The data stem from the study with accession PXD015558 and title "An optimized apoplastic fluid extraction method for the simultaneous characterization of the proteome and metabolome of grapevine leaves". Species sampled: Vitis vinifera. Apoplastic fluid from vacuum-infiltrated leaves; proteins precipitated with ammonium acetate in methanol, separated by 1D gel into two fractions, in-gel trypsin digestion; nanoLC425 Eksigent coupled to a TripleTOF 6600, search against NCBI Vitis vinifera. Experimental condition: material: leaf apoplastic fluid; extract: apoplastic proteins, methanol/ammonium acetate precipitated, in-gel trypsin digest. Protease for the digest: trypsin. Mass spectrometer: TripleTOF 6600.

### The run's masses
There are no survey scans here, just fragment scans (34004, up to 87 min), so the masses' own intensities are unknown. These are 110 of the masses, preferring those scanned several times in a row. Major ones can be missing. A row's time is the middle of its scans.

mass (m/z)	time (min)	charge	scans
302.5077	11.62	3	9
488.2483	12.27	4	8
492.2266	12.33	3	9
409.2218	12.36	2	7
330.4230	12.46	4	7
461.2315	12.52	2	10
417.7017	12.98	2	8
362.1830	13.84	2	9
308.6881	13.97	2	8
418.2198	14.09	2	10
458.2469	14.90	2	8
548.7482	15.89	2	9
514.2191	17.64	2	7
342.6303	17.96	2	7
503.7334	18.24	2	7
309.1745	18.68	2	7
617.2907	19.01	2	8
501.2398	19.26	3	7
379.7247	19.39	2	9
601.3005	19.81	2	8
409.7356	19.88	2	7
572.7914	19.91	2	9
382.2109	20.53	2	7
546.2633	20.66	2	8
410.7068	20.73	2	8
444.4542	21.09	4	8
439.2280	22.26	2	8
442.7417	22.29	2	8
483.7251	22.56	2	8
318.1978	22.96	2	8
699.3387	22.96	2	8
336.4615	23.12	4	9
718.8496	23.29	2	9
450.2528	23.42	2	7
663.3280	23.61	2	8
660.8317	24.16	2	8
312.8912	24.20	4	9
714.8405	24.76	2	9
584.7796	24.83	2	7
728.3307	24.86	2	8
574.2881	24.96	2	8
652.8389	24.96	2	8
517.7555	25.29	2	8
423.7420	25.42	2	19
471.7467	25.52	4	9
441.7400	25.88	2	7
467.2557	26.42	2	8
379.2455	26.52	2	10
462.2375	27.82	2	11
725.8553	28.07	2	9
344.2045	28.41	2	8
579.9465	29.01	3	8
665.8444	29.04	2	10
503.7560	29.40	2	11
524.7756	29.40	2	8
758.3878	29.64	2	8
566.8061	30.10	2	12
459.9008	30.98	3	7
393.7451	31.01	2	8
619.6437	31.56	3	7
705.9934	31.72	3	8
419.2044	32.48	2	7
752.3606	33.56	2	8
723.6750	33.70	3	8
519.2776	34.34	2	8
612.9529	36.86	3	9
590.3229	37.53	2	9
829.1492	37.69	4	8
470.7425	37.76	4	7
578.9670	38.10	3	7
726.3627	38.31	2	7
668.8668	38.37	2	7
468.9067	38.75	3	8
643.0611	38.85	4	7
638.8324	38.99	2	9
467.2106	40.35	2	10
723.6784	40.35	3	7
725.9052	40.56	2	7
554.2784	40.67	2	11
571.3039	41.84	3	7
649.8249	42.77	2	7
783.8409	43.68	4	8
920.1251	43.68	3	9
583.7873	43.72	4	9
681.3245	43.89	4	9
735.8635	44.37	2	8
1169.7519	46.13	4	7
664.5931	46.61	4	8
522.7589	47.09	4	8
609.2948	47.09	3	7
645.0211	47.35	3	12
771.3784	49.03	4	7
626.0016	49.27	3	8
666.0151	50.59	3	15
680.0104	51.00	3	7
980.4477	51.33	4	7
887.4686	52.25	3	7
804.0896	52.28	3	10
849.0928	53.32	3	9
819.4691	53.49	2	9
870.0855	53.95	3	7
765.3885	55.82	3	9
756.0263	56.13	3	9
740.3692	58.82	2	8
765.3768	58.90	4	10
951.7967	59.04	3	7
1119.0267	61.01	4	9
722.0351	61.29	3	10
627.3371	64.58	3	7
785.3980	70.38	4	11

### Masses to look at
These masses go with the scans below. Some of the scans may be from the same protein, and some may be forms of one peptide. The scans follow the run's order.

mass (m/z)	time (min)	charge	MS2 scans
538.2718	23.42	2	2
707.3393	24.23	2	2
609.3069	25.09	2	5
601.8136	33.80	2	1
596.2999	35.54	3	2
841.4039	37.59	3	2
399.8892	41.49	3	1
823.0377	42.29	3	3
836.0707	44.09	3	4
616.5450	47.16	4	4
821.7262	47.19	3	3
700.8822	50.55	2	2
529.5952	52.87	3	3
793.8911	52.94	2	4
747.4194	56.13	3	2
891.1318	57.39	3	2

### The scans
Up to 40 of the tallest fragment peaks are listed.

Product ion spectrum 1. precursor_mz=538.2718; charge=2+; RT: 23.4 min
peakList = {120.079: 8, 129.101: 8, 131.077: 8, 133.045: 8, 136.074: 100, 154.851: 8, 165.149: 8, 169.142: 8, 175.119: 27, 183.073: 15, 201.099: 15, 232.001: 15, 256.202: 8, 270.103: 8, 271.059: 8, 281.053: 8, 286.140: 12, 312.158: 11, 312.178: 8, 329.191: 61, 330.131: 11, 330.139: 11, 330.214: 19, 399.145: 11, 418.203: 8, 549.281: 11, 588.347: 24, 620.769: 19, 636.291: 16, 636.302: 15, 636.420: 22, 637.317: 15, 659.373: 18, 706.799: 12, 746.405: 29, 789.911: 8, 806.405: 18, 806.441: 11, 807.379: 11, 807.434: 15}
Labelled peaks:
175.119: y1+
588.347: y5+
659.373: y6+
746.405: y7+
330.131: b3+
183.073: b2-H2O+
399.145: b4-H2O+
Possible sequences: {"(+42.01)-SAESATAIQR": 0.90}

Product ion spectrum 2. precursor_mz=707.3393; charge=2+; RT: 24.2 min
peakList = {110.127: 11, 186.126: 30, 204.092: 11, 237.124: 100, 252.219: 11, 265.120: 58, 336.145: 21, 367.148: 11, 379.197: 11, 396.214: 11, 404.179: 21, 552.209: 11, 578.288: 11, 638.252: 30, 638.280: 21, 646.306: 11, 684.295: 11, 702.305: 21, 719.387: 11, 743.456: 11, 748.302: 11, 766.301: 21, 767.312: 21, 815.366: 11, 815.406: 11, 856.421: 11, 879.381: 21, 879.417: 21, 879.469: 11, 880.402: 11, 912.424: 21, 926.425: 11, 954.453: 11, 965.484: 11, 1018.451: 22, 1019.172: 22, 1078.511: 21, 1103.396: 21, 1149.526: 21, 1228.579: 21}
Labelled peaks:
404.179: y3+
638.252: y5+
766.301: y6+
879.417: y7+
1078.511: y9+
1149.526: y10+
265.120: b2+
336.145: b3+
702.305: y6-CH4SO+
748.302: y6-H2O+
815.406: y7-CH4SO+
237.124: a2+
767.312: y6+ isotope
Possible sequences: {"TYAAQLQSM(+15.99)C(+57.02)PK": 0.75}

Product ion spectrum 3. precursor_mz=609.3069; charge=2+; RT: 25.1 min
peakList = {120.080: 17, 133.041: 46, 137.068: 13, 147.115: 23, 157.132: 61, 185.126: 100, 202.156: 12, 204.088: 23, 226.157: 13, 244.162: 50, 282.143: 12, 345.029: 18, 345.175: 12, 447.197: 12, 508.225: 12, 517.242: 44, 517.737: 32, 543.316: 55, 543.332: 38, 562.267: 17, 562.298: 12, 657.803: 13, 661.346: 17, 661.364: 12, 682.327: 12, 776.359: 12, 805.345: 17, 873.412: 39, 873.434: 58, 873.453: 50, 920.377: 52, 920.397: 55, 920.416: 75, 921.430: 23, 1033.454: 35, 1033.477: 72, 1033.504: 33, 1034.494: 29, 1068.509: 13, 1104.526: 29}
Labelled peaks:
147.115: y1+
244.162: y2+
543.316: y5+
805.345: y7+
920.397: y8+
1033.477: y9+
517.242: y9++
1104.526: y10+
185.126: b2+
873.412: b8+
226.157: y2-H2O+
508.225: y9-H2O++
157.132: a2+
517.737: y9++ isotope
1034.494: y9+ isotope
Possible sequences: {"IAIDM(+15.99)DPTTPK": 0.99}

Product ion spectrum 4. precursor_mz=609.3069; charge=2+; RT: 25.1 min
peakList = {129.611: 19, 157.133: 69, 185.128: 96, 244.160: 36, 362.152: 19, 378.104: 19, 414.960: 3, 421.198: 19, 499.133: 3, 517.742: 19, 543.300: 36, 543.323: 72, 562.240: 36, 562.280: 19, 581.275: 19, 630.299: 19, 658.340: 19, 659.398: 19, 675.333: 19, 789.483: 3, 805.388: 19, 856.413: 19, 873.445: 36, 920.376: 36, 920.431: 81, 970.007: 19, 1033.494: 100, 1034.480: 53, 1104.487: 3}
Same precursor as scan 3 and at about the same time. The peaks in common include that scan's b2+, y2+, y5+, y8+ and y9+.
Labelled peaks:
244.160: y2+
543.323: y5+
658.340: y6+
805.388: y7+
920.376: y8+
1033.494: y9+
1104.487: y10+
185.128: b2+
856.413: y8-CH4SO+
157.133: a2+
1034.480: y9+ isotope
Possible sequences: {"IAIDM(+15.99)DPTTPK": 0.99}

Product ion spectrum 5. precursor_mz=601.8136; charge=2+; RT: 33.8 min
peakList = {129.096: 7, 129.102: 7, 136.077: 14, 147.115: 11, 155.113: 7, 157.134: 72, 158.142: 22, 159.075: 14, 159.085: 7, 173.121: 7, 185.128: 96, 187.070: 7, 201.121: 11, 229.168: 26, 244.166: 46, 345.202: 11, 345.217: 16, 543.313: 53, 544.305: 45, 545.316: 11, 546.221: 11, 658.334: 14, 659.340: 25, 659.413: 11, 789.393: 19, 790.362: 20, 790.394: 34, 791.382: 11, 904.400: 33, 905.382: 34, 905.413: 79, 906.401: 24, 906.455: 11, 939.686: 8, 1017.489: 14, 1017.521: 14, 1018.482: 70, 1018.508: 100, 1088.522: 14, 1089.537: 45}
Labelled peaks:
147.115: y1+
244.166: y2+
345.217: y3+
543.313: y5+
658.334: y6+
789.393: y7+
904.400: y8+
1017.489: y9+
1088.522: y10+
185.128: b2+
129.102: y1-H2O+
157.134: a2+
659.340: y6+ isotope
790.394: y7+ isotope
905.413: y8+ isotope
1018.482: y9+ isotope
1018.508: y9+ isotope
1089.537: y10+ isotope
Possible sequences: {"IAIDMDPTTPK with an M+1 precursor": 0.99}

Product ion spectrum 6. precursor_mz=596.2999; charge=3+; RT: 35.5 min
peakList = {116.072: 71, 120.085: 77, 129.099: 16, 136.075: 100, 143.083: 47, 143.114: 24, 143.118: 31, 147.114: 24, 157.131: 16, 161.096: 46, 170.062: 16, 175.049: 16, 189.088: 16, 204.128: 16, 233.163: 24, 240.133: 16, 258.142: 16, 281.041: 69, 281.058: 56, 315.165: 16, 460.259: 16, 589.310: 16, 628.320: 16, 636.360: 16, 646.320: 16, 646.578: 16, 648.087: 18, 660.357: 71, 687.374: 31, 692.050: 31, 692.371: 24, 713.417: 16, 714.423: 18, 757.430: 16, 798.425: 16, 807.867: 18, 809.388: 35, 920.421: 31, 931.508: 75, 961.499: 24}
Labelled peaks:
147.114: y1+
204.128: y2+
460.259: y4+
687.374: y6+
646.320: b5+
809.388: b6+
315.165: y3-NH3+
798.425: y7-NH3+
961.499: y8-NH3+
628.320: b5-H2O+
143.118: a1+
136.075: Imm-Y
Possible sequences: {"(+42.01)-KFDNVYYQNLQQGK": 0.30}

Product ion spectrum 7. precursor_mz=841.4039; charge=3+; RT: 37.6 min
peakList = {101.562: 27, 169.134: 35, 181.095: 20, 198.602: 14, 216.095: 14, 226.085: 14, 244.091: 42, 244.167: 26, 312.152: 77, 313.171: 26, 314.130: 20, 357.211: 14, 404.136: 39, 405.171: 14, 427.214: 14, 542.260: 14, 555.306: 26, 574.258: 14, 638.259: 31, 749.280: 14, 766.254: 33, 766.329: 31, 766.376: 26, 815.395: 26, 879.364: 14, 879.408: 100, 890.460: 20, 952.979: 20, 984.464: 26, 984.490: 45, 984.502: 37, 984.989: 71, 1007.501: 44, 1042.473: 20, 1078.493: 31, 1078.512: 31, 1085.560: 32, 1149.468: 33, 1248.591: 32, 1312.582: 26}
Labelled peaks:
244.167: y2+
638.259: y5+
766.329: y6+
879.408: y7+
1007.501: y8+
1078.493: y9+
1312.582: y11+
984.490: y17++
244.091: b2+
574.258: y5-CH4SO+
749.280: y6-NH3+
1248.591: y11-CH4SO+
226.085: b2-H2O+
216.095: a2+
312.152: int PVD
357.211: int LDK
427.214: int DPTL
984.989: y17++ isotope
Possible sequences: {"ENPVDPTLDKTYAAQLQSM(+15.99)C(+57.02)PK": 0.90}

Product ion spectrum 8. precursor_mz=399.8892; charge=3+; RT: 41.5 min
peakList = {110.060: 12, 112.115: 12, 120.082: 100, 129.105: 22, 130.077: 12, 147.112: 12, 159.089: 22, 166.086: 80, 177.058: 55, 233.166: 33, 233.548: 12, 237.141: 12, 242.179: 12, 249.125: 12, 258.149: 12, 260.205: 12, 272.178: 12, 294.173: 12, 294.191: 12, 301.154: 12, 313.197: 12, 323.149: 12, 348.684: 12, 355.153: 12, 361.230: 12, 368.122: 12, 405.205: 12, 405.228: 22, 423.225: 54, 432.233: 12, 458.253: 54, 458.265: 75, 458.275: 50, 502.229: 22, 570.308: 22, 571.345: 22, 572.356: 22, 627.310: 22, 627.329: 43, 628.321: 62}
Labelled peaks:
147.112: y1+
294.173: y2+
423.225: y3+
570.308: y4+
627.310: y5+
242.179: b2+
458.265: b4+
571.345: b5+
129.105: y1-H2O+
405.205: y3-H2O+
120.082: Imm-F
Possible sequences: {"KLTDLGFEFK": 0.99}

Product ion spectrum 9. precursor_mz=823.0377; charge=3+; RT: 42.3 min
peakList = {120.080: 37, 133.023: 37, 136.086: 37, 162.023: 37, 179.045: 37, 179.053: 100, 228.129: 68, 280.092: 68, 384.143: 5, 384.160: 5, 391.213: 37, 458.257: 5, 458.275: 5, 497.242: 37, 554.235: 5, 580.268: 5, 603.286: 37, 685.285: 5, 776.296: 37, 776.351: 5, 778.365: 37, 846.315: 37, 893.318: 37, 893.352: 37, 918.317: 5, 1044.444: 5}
Labelled peaks:
179.045: y1+
280.092: y2+
776.351: y7+
228.129: b2+
846.315: y8-NH3+
497.242: int PGDNL
Possible sequences: {"VQYYKDYC(+57.02)SQLGVSPGDNLTC(+57.02)": 0.60}

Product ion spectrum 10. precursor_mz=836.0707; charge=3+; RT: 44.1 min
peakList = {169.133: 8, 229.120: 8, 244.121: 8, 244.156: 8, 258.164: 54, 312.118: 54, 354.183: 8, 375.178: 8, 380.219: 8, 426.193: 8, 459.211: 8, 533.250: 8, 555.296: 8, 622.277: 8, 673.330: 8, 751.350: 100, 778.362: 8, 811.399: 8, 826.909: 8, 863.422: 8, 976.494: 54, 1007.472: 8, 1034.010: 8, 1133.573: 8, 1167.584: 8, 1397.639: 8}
Labelled peaks:
244.156: y2+
622.277: y5+
863.422: y7+
1133.573: y10+
1397.639: y12+
976.494: y17++
1034.010: y18++
555.296: b10++
Possible sequences: {"ENPVDPTLDKTYAAQLQSMC(+57.02)PK": 0.90}

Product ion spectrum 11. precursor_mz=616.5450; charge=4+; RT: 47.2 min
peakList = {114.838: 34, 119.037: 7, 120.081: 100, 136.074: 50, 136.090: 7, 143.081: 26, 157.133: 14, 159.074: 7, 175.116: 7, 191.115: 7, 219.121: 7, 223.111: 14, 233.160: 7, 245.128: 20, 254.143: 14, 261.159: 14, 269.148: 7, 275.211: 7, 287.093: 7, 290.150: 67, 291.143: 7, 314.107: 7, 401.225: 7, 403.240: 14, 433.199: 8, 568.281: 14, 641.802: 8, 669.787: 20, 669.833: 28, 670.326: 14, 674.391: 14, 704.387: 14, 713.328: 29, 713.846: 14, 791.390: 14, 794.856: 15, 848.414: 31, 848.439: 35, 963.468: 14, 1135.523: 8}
Labelled peaks:
175.116: y1+
704.387: y6+
791.390: y7+
848.414: y8+
963.468: y9+
669.787: y13++
713.328: y14++
794.856: y15++
143.081: b2+
290.150: b3+
403.240: b4+
674.391: b7+
159.074: int SA
261.159: int FL
120.081: Imm-F
136.074: Imm-Y
Possible sequences: {"AAFLSALNSYSGFGNDGSTDANKR": 0.99}

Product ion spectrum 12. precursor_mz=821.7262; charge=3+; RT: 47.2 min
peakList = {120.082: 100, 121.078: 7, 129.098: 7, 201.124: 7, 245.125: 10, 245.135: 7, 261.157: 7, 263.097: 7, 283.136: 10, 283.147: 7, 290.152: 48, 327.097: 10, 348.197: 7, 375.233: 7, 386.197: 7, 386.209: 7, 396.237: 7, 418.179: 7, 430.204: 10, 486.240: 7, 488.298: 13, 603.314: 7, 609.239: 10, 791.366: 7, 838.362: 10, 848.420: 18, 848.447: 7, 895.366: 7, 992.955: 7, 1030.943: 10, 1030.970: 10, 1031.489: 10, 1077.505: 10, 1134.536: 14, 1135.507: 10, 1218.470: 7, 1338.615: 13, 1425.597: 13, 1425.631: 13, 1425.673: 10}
Labelled peaks:
488.298: y4+
603.314: y5+
848.420: y8+
1077.505: y10+
1134.536: y11+
1338.615: y13+
1425.631: y14+
838.362: y16++
895.366: y17++
1030.970: y20++
290.152: b3+
201.124: int LS
261.157: int FL
348.197: int FLS
386.209: int SALN
120.082: Imm-F
Possible sequences: {"AAFLSALNSYSGFGNDGSTDANKR": 0.90}

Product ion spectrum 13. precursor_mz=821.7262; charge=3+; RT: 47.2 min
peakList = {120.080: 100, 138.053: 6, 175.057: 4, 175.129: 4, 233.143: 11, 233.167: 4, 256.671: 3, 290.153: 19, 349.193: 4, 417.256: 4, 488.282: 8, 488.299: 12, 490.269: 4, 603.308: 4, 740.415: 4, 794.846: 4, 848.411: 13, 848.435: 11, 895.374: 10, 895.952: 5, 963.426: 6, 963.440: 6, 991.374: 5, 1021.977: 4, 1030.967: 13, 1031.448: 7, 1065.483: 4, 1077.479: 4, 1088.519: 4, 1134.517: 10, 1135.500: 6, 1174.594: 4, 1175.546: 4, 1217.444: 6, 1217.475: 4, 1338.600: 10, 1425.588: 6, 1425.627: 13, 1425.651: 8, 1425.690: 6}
The same precursor as scan 12 and at about the same time. The peaks in common include scan 12's y4+, y5+, y8+, y11+, y13+, y14+, y17++ and y20++.
Labelled peaks:
417.256: y3+
488.299: y4+
603.308: y5+
848.411: y8+
963.440: y9+
1077.479: y10+
1134.517: y11+
1338.600: y13+
1425.627: y14+
794.846: y15++
895.374: y17++
1030.967: y20++
290.153: b3+
490.269: b5+
1021.977: y20-H2O++
120.080: Imm-F
Possible sequences: {"AAFLSALNSYSGFGNDGSTDANKR": 0.99}

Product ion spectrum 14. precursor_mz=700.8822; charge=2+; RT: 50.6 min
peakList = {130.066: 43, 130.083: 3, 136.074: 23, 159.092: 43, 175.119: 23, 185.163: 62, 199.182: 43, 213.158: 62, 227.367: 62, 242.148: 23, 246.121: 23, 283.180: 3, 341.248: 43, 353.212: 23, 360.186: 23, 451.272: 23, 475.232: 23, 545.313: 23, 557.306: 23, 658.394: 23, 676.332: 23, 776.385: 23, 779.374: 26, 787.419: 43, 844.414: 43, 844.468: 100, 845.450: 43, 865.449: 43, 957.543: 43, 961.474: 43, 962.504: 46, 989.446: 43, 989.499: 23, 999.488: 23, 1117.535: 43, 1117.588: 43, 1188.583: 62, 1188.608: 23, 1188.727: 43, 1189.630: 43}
Labelled peaks:
175.119: y1+
545.313: y4+
658.394: y5+
787.419: y6+
844.468: y7+
957.543: y8+
1117.588: y9+
1188.608: y10+
213.158: b2+
557.306: b5+
185.163: a2+
Possible sequences: {"VIAC(+57.02)IGELLQER": 0.99}

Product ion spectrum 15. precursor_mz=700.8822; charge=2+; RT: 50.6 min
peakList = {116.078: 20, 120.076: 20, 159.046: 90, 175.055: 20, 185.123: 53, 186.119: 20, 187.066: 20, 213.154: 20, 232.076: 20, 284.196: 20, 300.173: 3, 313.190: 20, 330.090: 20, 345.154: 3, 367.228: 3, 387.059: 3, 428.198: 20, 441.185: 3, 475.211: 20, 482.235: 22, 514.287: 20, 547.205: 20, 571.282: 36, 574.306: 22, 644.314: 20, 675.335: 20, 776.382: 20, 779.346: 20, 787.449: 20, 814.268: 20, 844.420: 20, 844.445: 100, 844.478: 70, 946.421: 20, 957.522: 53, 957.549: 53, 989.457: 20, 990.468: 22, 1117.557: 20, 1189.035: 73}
Labelled peaks:
787.449: y6+
844.445: y7+
957.549: y8+
1117.557: y9+
213.154: b2+
284.196: b3+
345.154: int IAC(+57.02)
Possible sequences: {"VIAC(+57.02)IGELLQER": 0.90}

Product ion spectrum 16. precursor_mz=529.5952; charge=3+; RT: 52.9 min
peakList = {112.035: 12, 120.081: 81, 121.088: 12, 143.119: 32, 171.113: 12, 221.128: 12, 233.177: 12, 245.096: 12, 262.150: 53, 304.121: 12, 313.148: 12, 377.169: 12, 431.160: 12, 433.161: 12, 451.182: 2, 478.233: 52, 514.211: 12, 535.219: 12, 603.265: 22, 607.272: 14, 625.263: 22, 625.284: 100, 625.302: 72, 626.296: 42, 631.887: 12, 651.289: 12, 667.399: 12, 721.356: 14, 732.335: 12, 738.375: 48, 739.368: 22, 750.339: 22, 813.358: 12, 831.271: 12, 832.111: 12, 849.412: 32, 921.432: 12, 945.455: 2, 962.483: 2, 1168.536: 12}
Labelled peaks:
262.150: y2+
377.169: y3+
478.233: y4+
625.302: y5+
313.148: y5++
738.375: y6+
1168.536: y10+
171.113: b2+
750.339: b7+
849.412: b8+
962.483: b9+
607.272: y5-H2O+
721.356: y6-NH3+
626.296: y11-H2O++
603.265: b6-H2O+
732.335: b7-H2O+
143.119: a2+
433.161: int TSDE
451.182: int FTSD
120.081: Imm-F
739.368: y6+ isotope
Possible sequences: {"GLFTSDEVLFTDSR": 0.99}

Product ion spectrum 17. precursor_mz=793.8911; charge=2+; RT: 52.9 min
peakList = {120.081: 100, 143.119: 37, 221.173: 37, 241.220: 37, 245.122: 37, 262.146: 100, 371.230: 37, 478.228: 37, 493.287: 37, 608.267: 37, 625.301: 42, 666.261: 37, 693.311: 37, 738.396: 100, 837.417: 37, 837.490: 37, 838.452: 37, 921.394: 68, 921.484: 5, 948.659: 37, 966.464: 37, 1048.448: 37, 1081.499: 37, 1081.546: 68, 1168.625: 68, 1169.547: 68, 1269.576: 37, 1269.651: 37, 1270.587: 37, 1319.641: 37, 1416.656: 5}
Same neutral mass as scan 16, in a different charge state and at about the same time. Recurring here: that scan's y2+, y4+ and y5+.
Labelled peaks:
262.146: y2+
478.228: y4+
625.301: y5+
738.396: y6+
837.417: y7+
966.464: y8+
1081.499: y9+
1269.576: y11+
1416.656: y12+
245.122: y2-NH3+
608.267: y5-NH3+
143.119: a2+
120.081: Imm-F
1270.587: y11+ isotope
Possible sequences: {"GLFTSDEVLFTDSR": 0.99}

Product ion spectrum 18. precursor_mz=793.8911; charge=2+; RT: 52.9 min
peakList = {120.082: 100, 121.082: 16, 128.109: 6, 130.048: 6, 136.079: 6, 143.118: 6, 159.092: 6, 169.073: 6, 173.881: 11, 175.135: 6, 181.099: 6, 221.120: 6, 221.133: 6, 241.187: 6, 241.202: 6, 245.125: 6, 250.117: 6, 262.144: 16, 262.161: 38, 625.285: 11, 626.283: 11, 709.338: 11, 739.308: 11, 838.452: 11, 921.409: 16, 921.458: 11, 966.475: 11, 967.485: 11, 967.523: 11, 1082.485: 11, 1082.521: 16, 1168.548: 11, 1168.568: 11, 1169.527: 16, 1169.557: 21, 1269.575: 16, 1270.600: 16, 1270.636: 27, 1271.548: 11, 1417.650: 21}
Same precursor as scan 17 and at about the same time. Recurring here: scan 17's y2+, y8+ and y11+.
Labelled peaks:
262.144: y2+
625.285: y5+
966.475: y8+
1168.548: y10+
1269.575: y11+
245.125: y2-NH3+
626.283: y11-H2O++
143.118: a2+
120.082: Imm-F
967.485: y8+ isotope
Possible sequences: {"GLFTSDEVLFTDSR": 0.90}

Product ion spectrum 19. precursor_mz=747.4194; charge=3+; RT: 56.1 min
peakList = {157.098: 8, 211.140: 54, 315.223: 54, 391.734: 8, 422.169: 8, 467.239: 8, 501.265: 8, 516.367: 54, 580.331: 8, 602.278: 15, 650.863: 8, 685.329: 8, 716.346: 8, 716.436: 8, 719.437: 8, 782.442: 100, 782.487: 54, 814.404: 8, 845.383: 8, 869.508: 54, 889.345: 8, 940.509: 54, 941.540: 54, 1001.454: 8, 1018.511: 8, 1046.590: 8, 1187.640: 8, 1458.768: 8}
Labelled peaks:
782.442: y8+
391.734: y8++
869.508: y9+
940.509: y10+
211.140: b2+
1187.640: b11+
650.863: b12++
1458.768: b14+
Possible sequences: {"LPDFAKPSFLAIASPPSLAAAR": 0.60}

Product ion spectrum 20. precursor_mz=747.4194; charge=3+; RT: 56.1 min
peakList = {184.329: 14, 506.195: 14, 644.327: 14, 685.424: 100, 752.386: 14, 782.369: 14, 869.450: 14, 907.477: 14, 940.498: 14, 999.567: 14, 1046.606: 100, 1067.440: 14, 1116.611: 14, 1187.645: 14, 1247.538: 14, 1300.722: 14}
Labelled peaks:
685.424: y7+
869.450: y9+
940.498: y10+
1116.611: b10+
1187.645: b11+
1300.722: b12+
752.386: b7-NH3+
Possible sequences: {"LPDFAKPSFLAIASPPSLAAAR": 0.60}

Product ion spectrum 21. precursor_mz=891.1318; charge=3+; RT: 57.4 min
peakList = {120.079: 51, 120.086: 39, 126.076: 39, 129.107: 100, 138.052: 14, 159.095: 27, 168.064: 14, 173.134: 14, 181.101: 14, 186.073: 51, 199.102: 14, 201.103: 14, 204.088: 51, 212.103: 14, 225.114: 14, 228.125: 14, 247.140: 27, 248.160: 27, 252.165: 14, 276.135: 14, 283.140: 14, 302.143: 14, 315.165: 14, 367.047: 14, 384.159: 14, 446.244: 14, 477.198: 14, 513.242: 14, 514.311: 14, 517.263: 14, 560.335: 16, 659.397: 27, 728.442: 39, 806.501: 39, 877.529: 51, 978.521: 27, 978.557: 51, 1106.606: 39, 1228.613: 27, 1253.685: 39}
Labelled peaks:
248.160: y2+
560.335: y5+
659.397: y6+
806.501: y7+
877.529: y8+
978.557: y9+
1106.606: y10+
1253.685: y11+
1228.613: y23++
199.102: b2-NH3+
315.165: int TVN
446.244: int AFVQ
120.079: Imm-F
Possible sequences: {"SKPTVNTWASSSTAFQTAFVQAITK": 0.90}

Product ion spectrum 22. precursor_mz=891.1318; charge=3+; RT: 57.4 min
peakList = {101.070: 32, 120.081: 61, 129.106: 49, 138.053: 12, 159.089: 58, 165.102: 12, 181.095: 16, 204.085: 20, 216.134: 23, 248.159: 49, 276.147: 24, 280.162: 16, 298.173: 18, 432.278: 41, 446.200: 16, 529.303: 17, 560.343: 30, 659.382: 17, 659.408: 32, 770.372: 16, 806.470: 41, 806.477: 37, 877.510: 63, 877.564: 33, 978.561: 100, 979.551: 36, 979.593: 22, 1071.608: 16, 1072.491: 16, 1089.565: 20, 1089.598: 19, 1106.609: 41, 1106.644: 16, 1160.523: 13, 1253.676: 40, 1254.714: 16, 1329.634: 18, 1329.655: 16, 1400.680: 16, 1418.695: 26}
Same precursor as scan 21 and at about the same time. The peaks in common include that scan's y2+, y5+, y6+, y8+, y9+, y10+ and y11+.
Labelled peaks:
248.159: y2+
432.278: y4+
560.343: y5+
659.408: y6+
806.477: y7+
877.510: y8+
978.561: y9+
1106.609: y10+
1253.676: y11+
216.134: b2+
1418.695: b14+
1089.598: y10-NH3+
1329.634: b13-H2O+
1400.680: b14-H2O+
280.162: int PTV-H2O
298.173: int PTV
446.200: int TWAS
101.070: Imm-Q
120.081: Imm-F
159.089: Imm-W
979.551: y9+ isotope
Possible sequences: {"SKPTVNTWASSSTAFQTAFVQAITK": 0.90}

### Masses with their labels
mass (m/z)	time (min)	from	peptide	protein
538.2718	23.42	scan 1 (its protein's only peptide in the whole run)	(+42.01)-SAESATAIQR	PITH domain-containing protein (D7TUL3) (rests on one peptide)
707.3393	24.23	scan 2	TYAAQLQSM(+15.99)C(+57.02)PK (uncertain)	Peroxidase (A0ABY9C964), if the peptide is right
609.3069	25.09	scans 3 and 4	IAIDM(+15.99)DPTTPK	Peroxidase (A0ABY9C964)
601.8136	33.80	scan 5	IAIDMDPTTPK with an M+1 precursor	Peroxidase (A0ABY9C964)
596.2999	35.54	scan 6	(+42.01)-KFDNVYYQNLQQGK (only a guess)	Peroxidase (A0ABY9C964), if the peptide is right
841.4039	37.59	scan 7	ENPVDPTLDKTYAAQLQSM(+15.99)C(+57.02)PK	Peroxidase (A0ABY9C964)
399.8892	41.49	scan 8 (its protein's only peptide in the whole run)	KLTDLGFEFK	DFR (rests on one peptide)
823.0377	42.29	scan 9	VQYYKDYC(+57.02)SQLGVSPGDNLTC(+57.02) (uncertain)	Chi4D, if the peptide is right
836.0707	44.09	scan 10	ENPVDPTLDKTYAAQLQSMC(+57.02)PK	Peroxidase (A0ABY9C964)
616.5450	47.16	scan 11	AAFLSALNSYSGFGNDGSTDANKR	Chi4D
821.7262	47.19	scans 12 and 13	AAFLSALNSYSGFGNDGSTDANKR	Chi4D
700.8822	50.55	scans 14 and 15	VIAC(+57.02)IGELLQER	Triosephosphate isomerase, chloroplastic (A0ABY9BKE8)
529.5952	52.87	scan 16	GLFTSDEVLFTDSR	Peroxidase (A0ABY9C964)
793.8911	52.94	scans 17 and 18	GLFTSDEVLFTDSR	Peroxidase (A0ABY9C964)
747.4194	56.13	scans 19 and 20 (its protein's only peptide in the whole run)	LPDFAKPSFLAIASPPSLAAAR (uncertain)	FAD-binding FR-type domain-containing protein (A0ABY9BCD6), if the peptide is right (rests on one peptide)
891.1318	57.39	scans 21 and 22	SKPTVNTWASSSTAFQTAFVQAITK	Peroxidase (A0ABY9C964)

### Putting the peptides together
- Scans 3, 4, 5, 7, 10, 16, 17, 18, 21 and 22: 4 peptides of Peroxidase (VitviT2T_010913, A0ABY9C964). These scans cover residues 219-240, 246-256 and 271-309 of its 331 residues. Scans 2 and 6 may belong here too.